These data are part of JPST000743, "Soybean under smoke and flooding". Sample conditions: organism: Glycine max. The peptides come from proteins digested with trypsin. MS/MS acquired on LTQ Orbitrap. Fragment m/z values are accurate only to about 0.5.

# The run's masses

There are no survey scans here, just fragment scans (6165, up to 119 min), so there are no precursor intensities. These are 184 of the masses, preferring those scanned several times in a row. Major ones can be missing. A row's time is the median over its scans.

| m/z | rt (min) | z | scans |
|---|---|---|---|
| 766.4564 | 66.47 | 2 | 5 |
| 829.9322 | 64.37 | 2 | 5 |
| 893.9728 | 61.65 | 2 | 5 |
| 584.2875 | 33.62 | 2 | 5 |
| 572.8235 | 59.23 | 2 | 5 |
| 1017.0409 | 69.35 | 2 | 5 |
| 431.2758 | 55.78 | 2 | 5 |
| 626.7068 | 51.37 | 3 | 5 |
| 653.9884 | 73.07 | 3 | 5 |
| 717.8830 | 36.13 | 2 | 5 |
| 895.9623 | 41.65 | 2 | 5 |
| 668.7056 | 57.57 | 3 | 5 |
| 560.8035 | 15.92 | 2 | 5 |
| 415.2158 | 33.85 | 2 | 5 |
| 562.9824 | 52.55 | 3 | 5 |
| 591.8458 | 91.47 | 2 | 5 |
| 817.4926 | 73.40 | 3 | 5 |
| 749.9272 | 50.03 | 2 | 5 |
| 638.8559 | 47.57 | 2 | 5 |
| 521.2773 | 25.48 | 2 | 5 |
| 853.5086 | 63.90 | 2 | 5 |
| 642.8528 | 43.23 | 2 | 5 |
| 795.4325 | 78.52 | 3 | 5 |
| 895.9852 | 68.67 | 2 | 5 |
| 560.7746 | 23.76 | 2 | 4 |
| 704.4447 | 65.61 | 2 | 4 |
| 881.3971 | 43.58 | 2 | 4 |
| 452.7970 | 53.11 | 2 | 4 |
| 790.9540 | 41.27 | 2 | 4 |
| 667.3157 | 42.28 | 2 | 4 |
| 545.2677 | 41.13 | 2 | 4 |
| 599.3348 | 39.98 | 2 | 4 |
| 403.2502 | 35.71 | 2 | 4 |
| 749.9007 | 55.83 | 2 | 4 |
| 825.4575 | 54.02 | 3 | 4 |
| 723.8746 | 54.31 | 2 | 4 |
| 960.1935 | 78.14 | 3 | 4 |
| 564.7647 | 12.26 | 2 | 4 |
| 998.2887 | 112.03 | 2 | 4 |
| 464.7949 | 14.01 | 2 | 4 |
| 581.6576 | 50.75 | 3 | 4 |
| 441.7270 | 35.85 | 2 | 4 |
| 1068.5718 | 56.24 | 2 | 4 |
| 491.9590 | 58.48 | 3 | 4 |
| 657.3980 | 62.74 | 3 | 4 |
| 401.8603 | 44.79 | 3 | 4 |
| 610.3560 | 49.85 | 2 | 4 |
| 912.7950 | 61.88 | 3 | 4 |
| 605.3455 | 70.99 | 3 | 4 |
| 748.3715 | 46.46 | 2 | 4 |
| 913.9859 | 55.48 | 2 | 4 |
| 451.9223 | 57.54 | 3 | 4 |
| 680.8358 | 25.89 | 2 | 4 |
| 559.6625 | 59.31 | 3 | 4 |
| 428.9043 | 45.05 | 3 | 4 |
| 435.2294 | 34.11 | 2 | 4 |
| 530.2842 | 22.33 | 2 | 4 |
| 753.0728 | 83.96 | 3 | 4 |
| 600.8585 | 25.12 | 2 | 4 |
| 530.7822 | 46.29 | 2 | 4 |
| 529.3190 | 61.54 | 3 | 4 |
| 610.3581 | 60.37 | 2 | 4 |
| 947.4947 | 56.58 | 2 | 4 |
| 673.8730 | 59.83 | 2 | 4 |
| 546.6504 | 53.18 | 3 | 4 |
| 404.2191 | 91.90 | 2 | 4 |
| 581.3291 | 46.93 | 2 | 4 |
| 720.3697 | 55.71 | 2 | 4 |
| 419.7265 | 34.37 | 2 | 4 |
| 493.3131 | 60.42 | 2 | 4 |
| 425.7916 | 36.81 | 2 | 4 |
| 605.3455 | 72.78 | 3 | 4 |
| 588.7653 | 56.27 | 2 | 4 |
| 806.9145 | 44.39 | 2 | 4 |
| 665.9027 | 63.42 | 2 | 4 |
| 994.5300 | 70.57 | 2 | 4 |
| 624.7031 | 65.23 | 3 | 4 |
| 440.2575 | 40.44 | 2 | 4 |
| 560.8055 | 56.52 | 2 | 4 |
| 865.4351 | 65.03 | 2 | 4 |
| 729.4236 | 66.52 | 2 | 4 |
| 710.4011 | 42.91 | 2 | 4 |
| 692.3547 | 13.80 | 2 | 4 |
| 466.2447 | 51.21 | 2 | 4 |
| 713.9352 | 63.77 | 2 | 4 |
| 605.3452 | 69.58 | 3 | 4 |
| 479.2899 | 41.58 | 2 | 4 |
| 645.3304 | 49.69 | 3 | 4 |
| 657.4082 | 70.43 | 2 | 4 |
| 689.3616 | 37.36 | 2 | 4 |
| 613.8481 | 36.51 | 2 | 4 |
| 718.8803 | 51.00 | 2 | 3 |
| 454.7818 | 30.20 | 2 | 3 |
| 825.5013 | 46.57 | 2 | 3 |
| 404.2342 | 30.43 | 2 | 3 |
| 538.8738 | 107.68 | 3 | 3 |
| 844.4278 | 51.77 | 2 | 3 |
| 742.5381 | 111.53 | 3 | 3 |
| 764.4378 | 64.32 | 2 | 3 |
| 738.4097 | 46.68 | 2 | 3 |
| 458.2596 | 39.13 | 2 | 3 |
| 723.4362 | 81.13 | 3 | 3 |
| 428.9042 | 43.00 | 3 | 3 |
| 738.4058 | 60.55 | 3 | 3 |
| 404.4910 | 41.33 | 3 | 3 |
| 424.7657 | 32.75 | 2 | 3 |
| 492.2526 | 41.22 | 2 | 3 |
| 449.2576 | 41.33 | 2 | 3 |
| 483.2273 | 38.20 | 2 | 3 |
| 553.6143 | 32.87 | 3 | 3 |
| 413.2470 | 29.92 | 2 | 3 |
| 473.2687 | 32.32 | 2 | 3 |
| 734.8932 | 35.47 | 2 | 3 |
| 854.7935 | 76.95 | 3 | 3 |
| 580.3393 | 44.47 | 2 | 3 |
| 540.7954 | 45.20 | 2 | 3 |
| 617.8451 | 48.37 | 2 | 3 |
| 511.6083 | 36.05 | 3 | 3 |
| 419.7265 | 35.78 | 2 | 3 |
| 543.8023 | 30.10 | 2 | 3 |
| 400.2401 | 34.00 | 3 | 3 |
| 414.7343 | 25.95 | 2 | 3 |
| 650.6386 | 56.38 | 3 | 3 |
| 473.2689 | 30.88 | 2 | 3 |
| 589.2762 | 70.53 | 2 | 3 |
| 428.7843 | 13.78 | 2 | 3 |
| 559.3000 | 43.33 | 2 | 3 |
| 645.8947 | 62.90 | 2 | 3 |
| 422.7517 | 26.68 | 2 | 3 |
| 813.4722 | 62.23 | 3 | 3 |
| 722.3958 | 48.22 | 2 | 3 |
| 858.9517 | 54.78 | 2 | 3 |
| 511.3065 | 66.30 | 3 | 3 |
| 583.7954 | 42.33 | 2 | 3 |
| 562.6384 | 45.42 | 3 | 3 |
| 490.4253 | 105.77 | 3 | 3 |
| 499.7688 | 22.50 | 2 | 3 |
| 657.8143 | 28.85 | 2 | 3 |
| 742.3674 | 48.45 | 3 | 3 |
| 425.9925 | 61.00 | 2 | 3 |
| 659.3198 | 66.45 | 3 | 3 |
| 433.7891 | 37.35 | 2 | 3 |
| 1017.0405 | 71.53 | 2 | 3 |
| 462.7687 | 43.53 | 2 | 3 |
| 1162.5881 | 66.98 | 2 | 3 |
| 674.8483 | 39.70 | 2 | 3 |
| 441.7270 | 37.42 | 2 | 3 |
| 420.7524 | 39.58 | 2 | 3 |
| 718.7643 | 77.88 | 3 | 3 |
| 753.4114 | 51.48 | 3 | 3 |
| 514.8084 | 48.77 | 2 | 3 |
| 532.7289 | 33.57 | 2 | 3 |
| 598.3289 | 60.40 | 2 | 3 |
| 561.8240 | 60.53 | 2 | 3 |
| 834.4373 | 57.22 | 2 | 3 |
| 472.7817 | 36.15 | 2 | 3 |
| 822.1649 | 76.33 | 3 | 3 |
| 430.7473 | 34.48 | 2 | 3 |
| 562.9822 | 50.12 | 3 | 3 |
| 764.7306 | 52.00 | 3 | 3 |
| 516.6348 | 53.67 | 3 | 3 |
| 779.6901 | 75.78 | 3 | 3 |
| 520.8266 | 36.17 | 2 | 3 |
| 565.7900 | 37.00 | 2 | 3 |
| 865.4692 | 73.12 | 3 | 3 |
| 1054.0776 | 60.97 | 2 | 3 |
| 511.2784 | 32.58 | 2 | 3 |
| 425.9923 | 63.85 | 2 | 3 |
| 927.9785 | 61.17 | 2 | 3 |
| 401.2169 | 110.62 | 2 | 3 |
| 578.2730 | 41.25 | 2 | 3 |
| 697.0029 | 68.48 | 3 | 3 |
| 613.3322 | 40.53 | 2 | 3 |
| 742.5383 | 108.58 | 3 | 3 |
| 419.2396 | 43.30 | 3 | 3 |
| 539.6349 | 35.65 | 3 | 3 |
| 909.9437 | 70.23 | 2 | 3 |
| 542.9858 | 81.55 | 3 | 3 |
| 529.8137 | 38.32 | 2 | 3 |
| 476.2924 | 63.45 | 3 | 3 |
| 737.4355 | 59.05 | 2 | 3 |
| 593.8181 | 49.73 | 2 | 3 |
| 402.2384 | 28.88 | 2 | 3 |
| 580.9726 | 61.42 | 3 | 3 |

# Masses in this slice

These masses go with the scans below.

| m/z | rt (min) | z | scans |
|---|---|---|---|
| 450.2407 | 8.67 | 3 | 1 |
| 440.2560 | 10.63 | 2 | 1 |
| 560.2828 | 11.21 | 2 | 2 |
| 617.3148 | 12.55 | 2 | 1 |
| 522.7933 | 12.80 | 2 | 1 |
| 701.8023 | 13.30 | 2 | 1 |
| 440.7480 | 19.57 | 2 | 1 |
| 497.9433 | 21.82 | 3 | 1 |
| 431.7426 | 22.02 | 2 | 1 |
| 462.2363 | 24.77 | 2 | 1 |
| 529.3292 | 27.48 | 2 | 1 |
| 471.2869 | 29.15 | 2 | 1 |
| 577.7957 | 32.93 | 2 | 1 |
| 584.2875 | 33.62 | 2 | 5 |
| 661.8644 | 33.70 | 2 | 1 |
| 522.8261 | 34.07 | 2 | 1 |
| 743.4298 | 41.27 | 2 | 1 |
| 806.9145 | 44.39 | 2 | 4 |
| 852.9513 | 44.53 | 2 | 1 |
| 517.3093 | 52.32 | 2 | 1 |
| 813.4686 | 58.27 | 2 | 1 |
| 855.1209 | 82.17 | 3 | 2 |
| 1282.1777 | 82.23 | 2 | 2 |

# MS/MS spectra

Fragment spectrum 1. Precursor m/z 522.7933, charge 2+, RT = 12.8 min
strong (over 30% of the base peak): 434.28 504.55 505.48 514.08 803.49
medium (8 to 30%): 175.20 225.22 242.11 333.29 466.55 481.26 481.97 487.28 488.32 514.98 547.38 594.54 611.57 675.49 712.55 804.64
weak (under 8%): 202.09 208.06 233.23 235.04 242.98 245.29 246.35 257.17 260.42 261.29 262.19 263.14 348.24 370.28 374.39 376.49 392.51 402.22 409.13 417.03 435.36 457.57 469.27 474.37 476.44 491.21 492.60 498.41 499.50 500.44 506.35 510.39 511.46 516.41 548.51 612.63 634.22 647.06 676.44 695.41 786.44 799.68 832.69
First choice: LQQQITSAR
Estimated confidence: 0.99
Fragment assignments: {"y1": 175.20, "b2-NH3": 225.22, "b2": 242.11, "y3": 333.29, "b3": 370.28, "y4": 434.28, "y4 13C": 435.36, "y8²⁺": 466.55, "b4-NH3": 481.26, "b4": 498.41, "parent-H2O²⁺": 514.08, "y5": 547.38, "y5 13C": 548.51, "b5": 611.57, "b5 13C": 612.63, "y6": 675.49, "y6 13C": 676.44, "b6-NH3": 695.41, "b6": 712.55, "y7-NH3": 786.44, "y7": 803.49, "y7 13C": 804.64}

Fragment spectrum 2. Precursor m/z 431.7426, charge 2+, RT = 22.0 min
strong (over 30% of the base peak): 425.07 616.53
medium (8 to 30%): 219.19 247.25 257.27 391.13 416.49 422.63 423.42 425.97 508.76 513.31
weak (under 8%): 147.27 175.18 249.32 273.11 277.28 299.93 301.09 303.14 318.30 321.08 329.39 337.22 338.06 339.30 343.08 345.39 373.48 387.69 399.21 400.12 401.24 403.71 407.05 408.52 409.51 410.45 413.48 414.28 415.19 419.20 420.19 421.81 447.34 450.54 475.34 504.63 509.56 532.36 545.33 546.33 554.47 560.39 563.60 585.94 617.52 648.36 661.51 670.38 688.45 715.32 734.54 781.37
First choice: FVAELQR
Estimated confidence: 0.98
Fragment assignments: {"y1": 175.18, "a2": 219.19, "b2": 247.25, "y2": 303.14, "b3": 318.30, "y3": 416.49, "parent-H2O²⁺": 422.63, "b4": 447.34, "y4": 545.33, "y4 13C": 546.33, "b5": 560.39, "y5": 616.53, "y5 13C": 617.52, "b6": 688.45}

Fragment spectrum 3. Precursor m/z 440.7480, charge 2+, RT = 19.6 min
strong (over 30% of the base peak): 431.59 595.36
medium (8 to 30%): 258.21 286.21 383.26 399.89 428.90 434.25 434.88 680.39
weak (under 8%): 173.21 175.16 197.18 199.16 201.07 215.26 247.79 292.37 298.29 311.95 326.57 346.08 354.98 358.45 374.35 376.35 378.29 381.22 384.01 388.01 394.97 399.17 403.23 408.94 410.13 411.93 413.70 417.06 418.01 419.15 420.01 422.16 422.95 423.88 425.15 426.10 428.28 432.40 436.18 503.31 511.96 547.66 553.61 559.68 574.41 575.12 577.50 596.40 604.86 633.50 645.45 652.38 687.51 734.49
First choice: DGIPHLTK
Estimated confidence: 0.80
Could also be: other (confidence 0.20)
Fragment assignments: {"b2": 173.21, "a3": 258.21, "b3": 286.21, "y5²⁺": 298.29, "b4": 383.26, "parent-H2O²⁺": 431.59, "y5-H2O": 577.50, "y5": 595.36, "y5 13C": 596.40, "b6": 633.50, "b7": 734.49}

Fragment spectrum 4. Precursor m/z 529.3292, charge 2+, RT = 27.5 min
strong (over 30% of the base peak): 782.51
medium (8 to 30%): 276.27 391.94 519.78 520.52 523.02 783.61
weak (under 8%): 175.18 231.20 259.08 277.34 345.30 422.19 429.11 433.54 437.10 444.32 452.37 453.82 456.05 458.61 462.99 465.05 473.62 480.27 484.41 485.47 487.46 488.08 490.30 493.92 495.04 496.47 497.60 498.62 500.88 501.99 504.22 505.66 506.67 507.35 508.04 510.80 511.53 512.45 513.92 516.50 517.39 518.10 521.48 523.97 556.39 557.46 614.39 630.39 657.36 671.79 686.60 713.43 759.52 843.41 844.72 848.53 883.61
First choice: FKPQLVAVR
Estimated confidence: 0.99
Fragment assignments: {"b2": 276.27, "y7²⁺": 391.94, "y4": 444.32, "parent-H2O²⁺": 520.52, "y5": 557.46, "y7": 782.51, "y7 13C": 783.61}

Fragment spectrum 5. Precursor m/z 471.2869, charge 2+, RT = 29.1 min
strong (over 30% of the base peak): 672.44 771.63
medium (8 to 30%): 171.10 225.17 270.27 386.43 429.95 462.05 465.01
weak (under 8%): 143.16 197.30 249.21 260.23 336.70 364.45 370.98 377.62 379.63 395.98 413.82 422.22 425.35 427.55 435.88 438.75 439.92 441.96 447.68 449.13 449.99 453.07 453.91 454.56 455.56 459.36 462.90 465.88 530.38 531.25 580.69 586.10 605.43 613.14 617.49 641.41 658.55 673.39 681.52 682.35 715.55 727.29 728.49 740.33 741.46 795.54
First choice: AVVPESVLK
Estimated confidence: 0.95
Fragment assignments: {"a2": 143.16, "b2": 171.10, "y2": 260.23, "b3": 270.27, "y7²⁺": 386.43, "parent-H2O²⁺": 462.05, "y6": 672.44, "y6 13C": 673.39, "y7": 771.63, "b8": 795.54}

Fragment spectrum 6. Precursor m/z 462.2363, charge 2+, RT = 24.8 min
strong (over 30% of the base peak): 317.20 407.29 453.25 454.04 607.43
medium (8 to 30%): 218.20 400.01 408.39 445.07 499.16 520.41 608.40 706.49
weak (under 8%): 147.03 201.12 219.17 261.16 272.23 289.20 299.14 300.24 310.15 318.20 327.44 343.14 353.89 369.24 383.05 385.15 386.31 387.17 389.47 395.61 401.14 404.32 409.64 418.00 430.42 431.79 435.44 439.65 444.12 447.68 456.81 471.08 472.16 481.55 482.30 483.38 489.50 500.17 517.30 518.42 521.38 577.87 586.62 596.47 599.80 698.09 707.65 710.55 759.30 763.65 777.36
First choice: C(+57.02)GVSIPYK
Estimated confidence: 0.99
Fragment assignments: {"b2": 218.20, "a3": 289.20, "y2": 310.15, "b3": 317.20, "b4-H2O": 386.31, "b4": 404.32, "y3": 407.29, "y3 13C": 408.39, "parent-H2O²⁺": 453.25, "b5-H2O": 499.16, "b5-H2O 13C": 500.17, "b5": 517.30, "b5 13C": 518.42, "y4": 520.41, "y4 13C": 521.38, "y5": 607.43, "y5 13C": 608.40, "y6": 706.49, "y6 13C": 707.65, "y7": 763.65}

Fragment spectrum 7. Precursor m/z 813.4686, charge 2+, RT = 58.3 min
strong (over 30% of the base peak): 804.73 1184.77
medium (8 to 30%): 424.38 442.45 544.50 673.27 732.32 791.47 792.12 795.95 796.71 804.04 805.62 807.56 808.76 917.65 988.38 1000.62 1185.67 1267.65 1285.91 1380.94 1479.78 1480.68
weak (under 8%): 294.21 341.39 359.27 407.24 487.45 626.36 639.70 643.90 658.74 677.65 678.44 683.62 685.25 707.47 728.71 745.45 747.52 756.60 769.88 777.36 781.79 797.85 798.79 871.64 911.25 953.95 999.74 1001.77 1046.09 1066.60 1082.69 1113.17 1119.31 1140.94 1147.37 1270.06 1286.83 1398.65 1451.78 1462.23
First choice: INLTPVALMEGGALVK
Estimated confidence: 0.99
Fragment assignments: {"y3": 359.27, "b4-H2O": 424.38, "b4": 442.45, "y5": 487.45, "y6": 544.50, "y7": 673.27, "y9": 917.65, "y10": 988.38, "b10": 1082.69, "y12": 1184.77, "y12 13C": 1185.67, "b13": 1267.65, "y13": 1285.91, "y13 13C": 1286.83, "b14": 1380.94, "b15": 1479.78, "b15 13C": 1480.68}

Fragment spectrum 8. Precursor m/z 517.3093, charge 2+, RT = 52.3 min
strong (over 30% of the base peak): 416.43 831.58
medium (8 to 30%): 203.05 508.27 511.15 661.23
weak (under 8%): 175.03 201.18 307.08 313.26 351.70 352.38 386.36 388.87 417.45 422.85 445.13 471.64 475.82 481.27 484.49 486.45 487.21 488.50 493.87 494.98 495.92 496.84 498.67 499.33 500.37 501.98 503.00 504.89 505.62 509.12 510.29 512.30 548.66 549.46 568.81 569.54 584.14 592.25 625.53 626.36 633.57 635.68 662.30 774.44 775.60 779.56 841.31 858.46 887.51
First choice: AMPTFLLLK
Estimated confidence: 0.50
Could also be: AMPTFILIK (confidence 0.50)
These differ only by I and L, which have the same mass.
Fragment assignments (best match): {"a2": 175.03, "b2": 203.05, "y7²⁺": 416.43, "parent-H2O²⁺": 508.27, "b6": 661.23, "b6 13C": 662.30, "b7": 774.44, "y7": 831.58, "b8": 887.51}

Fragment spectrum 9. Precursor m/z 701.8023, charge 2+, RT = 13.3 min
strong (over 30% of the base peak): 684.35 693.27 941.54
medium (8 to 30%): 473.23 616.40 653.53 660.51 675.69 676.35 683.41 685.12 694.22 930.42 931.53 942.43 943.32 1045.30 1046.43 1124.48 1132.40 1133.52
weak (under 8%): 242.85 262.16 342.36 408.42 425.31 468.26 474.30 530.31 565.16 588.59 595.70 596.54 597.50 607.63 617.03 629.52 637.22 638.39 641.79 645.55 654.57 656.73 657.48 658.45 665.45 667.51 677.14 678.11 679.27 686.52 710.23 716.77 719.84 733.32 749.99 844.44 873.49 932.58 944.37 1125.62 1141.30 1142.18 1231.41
First choice: GNVSDGYGGGNYSR
Estimated confidence: 0.99
Fragment assignments: {"y2": 262.16, "y3": 425.31, "b5": 473.23, "b5 13C": 474.30, "b6": 530.31, "y12²⁺": 616.40, "b7-NH3": 676.35, "y7": 710.23, "b8-NH3": 733.32, "y8": 873.49, "y9": 930.42, "y9 13C": 931.53, "y10": 1045.30, "b12-NH3": 1124.48, "b12-NH3 13C": 1125.62, "y11": 1132.40}

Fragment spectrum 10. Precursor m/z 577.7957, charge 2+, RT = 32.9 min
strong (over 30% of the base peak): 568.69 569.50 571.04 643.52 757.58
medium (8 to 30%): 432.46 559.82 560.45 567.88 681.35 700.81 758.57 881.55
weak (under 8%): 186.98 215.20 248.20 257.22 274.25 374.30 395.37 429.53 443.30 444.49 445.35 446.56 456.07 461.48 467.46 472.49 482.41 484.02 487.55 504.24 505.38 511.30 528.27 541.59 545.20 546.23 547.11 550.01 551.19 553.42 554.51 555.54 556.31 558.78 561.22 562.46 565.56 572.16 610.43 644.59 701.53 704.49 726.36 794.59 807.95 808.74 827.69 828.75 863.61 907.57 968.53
First choice: WSSLAQSFTK
Estimated confidence: 0.99
Fragment assignments: {"b2": 274.25, "y3": 395.37, "y8-H2O²⁺": 432.46, "y4": 482.41, "parent-H2O²⁺": 568.69, "y5": 610.43, "y6": 681.35, "y7": 794.59, "y8-H2O": 863.61, "y8": 881.55, "b8": 907.57, "y9": 968.53}

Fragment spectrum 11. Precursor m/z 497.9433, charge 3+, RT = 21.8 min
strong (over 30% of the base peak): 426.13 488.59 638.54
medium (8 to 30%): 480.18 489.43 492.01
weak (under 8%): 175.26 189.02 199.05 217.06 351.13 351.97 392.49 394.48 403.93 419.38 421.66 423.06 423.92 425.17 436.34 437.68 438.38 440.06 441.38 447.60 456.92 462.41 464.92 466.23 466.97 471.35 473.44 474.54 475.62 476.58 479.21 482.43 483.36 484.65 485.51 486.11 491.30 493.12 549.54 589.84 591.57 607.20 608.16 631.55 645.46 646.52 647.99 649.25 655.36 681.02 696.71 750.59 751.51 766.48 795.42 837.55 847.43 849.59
First choice: SEPELVAPAKPTPR
Estimated confidence: 0.90
Fragment assignments: {"b2": 217.06, "y8²⁺": 419.38, "y12³⁺": 426.13, "parent-H2O³⁺": 492.01, "y12²⁺": 638.54, "b6": 655.36, "y7": 766.48}

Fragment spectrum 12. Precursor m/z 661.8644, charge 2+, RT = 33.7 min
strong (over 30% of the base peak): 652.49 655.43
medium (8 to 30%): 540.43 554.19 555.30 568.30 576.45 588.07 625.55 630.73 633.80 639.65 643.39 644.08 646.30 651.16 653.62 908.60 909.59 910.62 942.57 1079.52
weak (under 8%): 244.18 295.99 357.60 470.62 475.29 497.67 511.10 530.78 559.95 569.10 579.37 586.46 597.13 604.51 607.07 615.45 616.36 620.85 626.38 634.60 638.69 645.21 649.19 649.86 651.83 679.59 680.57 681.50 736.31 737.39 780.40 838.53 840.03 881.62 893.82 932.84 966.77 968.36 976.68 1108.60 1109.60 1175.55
First choice: WGLQTGHSVLPK
Estimated confidence: 0.99
Fragment assignments: {"y10²⁺ or b10²⁺": 540.43, "b5-H2O": 568.30, "b5-H2O 13C": 569.10, "b5": 586.46, "b6-H2O": 625.55, "b6": 643.39, "parent-H2O²⁺": 652.49, "y6": 680.57, "b7": 780.40, "y8": 838.53, "b10 or y10": 1079.52}

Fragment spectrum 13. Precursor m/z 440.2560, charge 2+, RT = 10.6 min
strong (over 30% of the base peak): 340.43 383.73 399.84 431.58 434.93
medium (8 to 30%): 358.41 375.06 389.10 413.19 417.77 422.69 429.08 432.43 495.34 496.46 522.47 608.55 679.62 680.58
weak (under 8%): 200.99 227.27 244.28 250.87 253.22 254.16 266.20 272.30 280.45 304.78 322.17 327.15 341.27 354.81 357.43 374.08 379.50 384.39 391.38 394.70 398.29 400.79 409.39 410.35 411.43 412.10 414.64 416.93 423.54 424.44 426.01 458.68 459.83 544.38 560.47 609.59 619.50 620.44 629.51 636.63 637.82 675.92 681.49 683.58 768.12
First choice: LSAIHNPK
Estimated confidence: 0.99
Fragment assignments: {"y2-NH3": 227.27, "b3": 272.30, "y6²⁺ or y3-H2O": 340.43, "a4": 357.43, "y3": 358.41, "y7-H2O²⁺": 375.06, "y7²⁺": 383.73, "parent-H2O²⁺": 431.58, "y4": 495.34, "b5": 522.47, "y5": 608.55, "y5 13C": 609.59, "b6-NH3": 619.50, "b6": 636.63, "y6": 679.62}

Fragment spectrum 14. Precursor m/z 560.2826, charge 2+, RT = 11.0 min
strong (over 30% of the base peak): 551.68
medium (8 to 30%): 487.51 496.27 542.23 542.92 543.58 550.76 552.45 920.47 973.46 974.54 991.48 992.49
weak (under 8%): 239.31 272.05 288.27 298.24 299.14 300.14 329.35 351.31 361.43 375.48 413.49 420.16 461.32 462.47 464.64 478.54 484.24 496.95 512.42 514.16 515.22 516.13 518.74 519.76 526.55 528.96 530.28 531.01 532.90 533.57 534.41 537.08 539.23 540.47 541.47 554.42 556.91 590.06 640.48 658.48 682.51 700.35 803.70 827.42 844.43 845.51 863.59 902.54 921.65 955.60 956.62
First choice: KAGYHTWEK
Estimated confidence: 0.99
Fragment assignments: {"b4": 420.16, "b8²⁺ or y8-H2O²⁺": 487.51, "y8²⁺": 496.27, "b5-H2O": 539.23, "parent-H2O²⁺": 551.68, "b6": 658.48, "y5": 700.35, "b7": 844.43, "y7": 920.47, "y7 13C": 921.65, "b8-H2O": 955.60, "b8": 973.46, "b8 13C": 974.54, "y8": 991.48, "y8 13C": 992.49}

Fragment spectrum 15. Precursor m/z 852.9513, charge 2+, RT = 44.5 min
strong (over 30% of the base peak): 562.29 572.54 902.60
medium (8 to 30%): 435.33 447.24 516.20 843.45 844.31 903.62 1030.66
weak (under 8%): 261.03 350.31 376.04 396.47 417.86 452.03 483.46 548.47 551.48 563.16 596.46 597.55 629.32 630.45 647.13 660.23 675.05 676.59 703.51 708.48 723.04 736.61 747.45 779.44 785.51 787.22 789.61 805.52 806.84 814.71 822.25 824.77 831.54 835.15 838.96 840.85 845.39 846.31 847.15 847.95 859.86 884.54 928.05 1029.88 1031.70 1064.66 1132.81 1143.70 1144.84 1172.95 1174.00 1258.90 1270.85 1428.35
First choice: (-17.03)-QTYADIKPGSIIPYR
Estimated confidence: 0.99
Fragment assignments: {"y3": 435.33, "b4": 447.24, "y8²⁺": 452.03, "y9²⁺": 516.20, "y4": 548.47, "b5": 562.29, "b5 13C": 563.16, "y10²⁺": 572.54, "y7": 805.52, "parent-H2O²⁺": 844.31, "y8": 902.60, "y8 13C": 903.62, "y9": 1030.66, "y9 13C": 1031.70, "y10": 1143.70}

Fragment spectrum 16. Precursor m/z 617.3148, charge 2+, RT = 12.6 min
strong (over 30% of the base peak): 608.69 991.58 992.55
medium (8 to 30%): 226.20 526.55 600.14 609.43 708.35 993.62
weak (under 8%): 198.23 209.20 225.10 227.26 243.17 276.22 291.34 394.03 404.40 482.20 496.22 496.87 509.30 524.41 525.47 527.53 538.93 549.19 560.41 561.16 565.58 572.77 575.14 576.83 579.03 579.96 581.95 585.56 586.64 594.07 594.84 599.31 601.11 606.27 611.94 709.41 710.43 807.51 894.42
First choice: NKPSVPESGYR
Estimated confidence: 0.99
Fragment assignments: {"b2-H2O": 225.10, "b2-NH3": 226.20, "b2": 243.17, "y7²⁺": 404.40, "y4": 482.20, "y9²⁺": 496.22, "b5-NH3": 509.30, "b5": 526.55, "b5 13C": 527.53, "y10²⁺": 560.41, "parent-H2O²⁺": 608.69, "y6": 708.35, "y6 13C": 709.41, "y7": 807.51, "y9": 991.58, "y9 13C": 992.55}

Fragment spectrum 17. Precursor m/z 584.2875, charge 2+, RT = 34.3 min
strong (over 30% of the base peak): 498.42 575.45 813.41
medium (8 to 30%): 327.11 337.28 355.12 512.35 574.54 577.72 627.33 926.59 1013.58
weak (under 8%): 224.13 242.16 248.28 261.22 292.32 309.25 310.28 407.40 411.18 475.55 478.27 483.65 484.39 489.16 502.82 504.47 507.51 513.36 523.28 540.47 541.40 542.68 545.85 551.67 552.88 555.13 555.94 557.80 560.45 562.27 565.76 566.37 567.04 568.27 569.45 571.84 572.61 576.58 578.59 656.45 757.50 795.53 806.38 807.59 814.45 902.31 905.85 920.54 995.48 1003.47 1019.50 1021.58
First choice: GPSIWDTYTK
Estimated confidence: 0.99
Fragment assignments: {"b3-H2O": 224.13, "b3": 242.16, "y2": 248.28, "b4-H2O": 337.28, "b4": 355.12, "y3": 411.18, "y8-H2O²⁺": 498.42, "y4": 512.35, "b5-H2O": 523.28, "b5": 541.40, "y9²⁺": 555.94, "parent-H2O²⁺": 575.45, "y5": 627.33, "b6": 656.45, "b7": 757.50, "y6-H2O": 795.53, "y6": 813.41, "y6 13C": 814.45, "b8": 920.54, "y7": 926.59, "y8-H2O": 995.48, "b9-H2O": 1003.47, "y8": 1013.58, "b9": 1021.58}

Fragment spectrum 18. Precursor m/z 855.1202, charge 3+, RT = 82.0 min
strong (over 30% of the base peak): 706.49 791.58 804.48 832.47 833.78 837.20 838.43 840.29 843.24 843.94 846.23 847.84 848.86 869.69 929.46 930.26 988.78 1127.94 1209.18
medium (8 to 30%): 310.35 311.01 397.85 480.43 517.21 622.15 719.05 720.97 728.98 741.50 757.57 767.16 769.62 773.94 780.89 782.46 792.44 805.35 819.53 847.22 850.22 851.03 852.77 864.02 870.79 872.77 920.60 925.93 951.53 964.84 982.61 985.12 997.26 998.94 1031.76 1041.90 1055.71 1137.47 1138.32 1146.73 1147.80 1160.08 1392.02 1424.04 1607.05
First choice: N(+0.98)GVPIGTPTPLSWLFIYPEGIYK
Estimated confidence: 0.45
Could also be: other (confidence 0.55)
Fragment assignments: {"y2": 310.35, "y4": 480.43, "y10²⁺": 622.15, "y6": 706.49, "b15-H2O²⁺": 782.46, "b15²⁺": 791.58, "b9": 838.43, "b16²⁺": 847.84, "y7": 869.69, "y7 13C": 870.79, "b17-H2O²⁺": 920.60, "b17²⁺": 929.46, "y8": 982.61, "y18²⁺": 1041.90, "b21²⁺": 1127.94, "y20²⁺": 1146.73, "b22²⁺": 1209.18}

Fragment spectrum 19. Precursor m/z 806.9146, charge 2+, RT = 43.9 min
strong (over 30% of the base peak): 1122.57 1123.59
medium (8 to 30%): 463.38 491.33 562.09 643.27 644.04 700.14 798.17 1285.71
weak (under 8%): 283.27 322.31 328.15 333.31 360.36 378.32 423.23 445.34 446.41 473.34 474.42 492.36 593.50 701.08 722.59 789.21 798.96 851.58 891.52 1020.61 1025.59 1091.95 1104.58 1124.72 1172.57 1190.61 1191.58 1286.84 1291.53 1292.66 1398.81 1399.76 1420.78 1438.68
First choice: TLLYPSSEEGLTFR
Estimated confidence: 0.99
Fragment assignments: {"y2": 322.31, "b3": 328.15, "y3": 423.23, "a4": 463.38, "b4-H2O": 473.34, "b4": 491.33, "b4 13C": 492.36, "y10²⁺": 562.09, "y5": 593.50, "y11²⁺": 643.27, "y12²⁺": 700.14, "y6": 722.59, "parent-H2O²⁺": 798.17, "y7": 851.58, "b8": 891.52, "b9": 1020.61, "y9": 1025.59, "y10": 1122.57, "y10 13C": 1123.59, "b11-H2O": 1172.57, "b11": 1190.61, "b11 13C": 1191.58, "y11": 1285.71, "y11 13C": 1286.84, "b12": 1291.53, "b12 13C": 1292.66, "y12": 1398.81, "y12 13C": 1399.76, "b13-H2O": 1420.78, "b13": 1438.68}

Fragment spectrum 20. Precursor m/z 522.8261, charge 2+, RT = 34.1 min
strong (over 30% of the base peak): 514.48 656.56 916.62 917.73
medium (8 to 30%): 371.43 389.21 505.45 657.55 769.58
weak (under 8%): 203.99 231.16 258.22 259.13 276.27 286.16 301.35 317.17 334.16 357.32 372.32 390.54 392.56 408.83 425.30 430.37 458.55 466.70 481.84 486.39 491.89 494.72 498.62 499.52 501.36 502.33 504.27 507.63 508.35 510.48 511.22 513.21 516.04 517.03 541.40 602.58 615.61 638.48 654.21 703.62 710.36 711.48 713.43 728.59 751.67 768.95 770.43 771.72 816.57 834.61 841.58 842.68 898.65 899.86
First choice: KFIPEIIGK
Estimated confidence: 0.99
Fragment assignments: {"b2-H2O": 258.22, "b2-NH3": 259.13, "b2": 276.27, "b3-H2O": 371.43, "b3": 389.21, "y4": 430.37, "y6": 656.56, "y6 13C": 657.55, "b6": 728.59, "y7": 769.58, "y7 13C": 770.43, "b7": 841.58, "b7 13C": 842.68, "y8": 916.62, "y8 13C": 917.73}

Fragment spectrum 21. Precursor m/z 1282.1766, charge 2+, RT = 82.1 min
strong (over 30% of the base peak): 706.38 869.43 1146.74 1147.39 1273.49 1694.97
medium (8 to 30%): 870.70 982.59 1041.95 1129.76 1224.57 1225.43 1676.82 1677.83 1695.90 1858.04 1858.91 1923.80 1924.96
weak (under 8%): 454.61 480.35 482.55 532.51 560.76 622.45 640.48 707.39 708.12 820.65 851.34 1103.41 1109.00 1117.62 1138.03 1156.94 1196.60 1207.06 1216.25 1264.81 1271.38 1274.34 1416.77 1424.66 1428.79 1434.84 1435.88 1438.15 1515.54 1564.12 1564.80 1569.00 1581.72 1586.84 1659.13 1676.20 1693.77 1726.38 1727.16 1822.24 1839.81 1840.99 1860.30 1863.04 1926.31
First choice: N(+0.98)GVPIGTPTPLSWLFIYPEGIYK
Estimated confidence: 0.85
Could also be: other (confidence 0.15)
Fragment assignments: {"y4": 480.35, "b7-H2O": 622.45, "b7": 640.48, "y6": 706.38, "y6 13C": 707.39, "y7": 869.43, "y8": 982.59, "y18²⁺": 1041.95, "b12-H2O": 1117.62, "y9": 1129.76, "y20²⁺": 1146.74, "y22²⁺ or y10-H2O": 1224.57, "parent-H2O²⁺": 1273.49, "b14-H2O": 1416.77, "y11": 1428.79, "b14": 1434.84, "b14 13C": 1435.88, "b15-NH3": 1564.80, "b16-H2O": 1676.82, "b16-H2O 13C": 1677.83, "b16": 1694.97, "b16 13C": 1695.90, "b17": 1858.04, "b17 13C": 1858.91}

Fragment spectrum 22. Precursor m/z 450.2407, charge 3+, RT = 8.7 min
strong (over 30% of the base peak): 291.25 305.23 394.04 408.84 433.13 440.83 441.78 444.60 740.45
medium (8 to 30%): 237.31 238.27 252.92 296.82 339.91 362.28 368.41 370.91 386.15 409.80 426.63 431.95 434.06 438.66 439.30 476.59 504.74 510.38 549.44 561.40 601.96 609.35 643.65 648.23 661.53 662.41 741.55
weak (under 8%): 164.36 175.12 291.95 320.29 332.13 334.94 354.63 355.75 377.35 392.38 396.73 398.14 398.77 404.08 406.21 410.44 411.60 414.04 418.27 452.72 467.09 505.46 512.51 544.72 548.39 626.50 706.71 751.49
First choice: ARPQGVNNNGPPK
Estimated confidence: 0.99
Fragment assignments: {"b6²⁺": 305.23, "b7²⁺": 362.28, "y7²⁺": 370.91, "parent-H2O³⁺": 444.60, "b9²⁺": 476.59, "b10²⁺": 504.74, "b5": 510.38, "y11²⁺": 561.40, "b12²⁺": 601.96, "b6": 609.35, "y6": 626.50, "y7": 740.45, "y7 13C": 741.55}

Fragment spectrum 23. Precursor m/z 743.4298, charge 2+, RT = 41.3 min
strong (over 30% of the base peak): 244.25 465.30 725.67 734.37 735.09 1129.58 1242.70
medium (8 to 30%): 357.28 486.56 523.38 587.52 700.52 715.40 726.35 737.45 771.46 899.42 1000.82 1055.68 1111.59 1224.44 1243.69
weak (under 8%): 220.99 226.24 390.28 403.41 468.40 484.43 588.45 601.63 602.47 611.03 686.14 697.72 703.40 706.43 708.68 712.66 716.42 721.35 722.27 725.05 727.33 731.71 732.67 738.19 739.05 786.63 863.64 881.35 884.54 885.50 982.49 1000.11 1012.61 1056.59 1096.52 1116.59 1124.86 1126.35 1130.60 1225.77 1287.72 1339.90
First choice: VVSSTGALALTEIPK
Estimated confidence: 0.99
Fragment assignments: {"y2-H2O": 226.24, "y2": 244.25, "y3": 357.28, "y4-H2O": 468.40, "y4": 486.56, "y5": 587.52, "y5 13C": 588.45, "y6": 700.52, "b8": 715.40, "b8 13C": 716.42, "parent-H2O²⁺": 734.37, "y7": 771.46, "b9": 786.63, "y8": 884.54, "b10": 899.42, "b11-H2O": 982.49, "b11": 1000.82, "y10": 1012.61, "b12-H2O": 1111.59, "b12": 1129.58, "b12 13C": 1130.60, "b13": 1242.70, "b13 13C": 1243.69, "y13": 1287.72, "b14": 1339.90}

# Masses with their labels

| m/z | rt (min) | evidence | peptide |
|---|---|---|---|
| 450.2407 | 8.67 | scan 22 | ARPQGVNNNGPPK |
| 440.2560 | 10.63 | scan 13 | LSAIHNPK |
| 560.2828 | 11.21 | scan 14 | KAGYHTWEK |
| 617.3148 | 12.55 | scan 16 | NKPSVPESGYR |
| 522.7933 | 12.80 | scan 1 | LQQQITSAR |
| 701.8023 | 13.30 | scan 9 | GNVSDGYGGGNYSR |
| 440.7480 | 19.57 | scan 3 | DGIPHLTK (uncertain) |
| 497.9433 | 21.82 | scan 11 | SEPELVAPAKPTPR |
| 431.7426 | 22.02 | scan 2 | FVAELQR |
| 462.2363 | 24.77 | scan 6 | C(+57.02)GVSIPYK |
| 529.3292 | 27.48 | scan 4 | FKPQLVAVR |
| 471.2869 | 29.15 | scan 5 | AVVPESVLK |
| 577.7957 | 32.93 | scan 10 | WSSLAQSFTK |
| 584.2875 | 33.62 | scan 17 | GPSIWDTYTK |
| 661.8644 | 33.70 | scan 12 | WGLQTGHSVLPK |
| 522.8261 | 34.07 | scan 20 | KFIPEIIGK |
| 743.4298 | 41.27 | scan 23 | VVSSTGALALTEIPK |
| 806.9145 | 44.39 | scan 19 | TLLYPSSEEGLTFR |
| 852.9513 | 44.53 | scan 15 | (-17.03)-QTYADIKPGSIIPYR |
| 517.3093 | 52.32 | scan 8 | AMPTFLLLK (I or L uncertain) |
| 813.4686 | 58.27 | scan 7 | INLTPVALMEGGALVK |
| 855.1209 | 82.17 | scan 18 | N(+0.98)GVPIGTPTPLSWLFIYPEGIYK (only a guess) |
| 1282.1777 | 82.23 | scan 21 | N(+0.98)GVPIGTPTPLSWLFIYPEGIYK |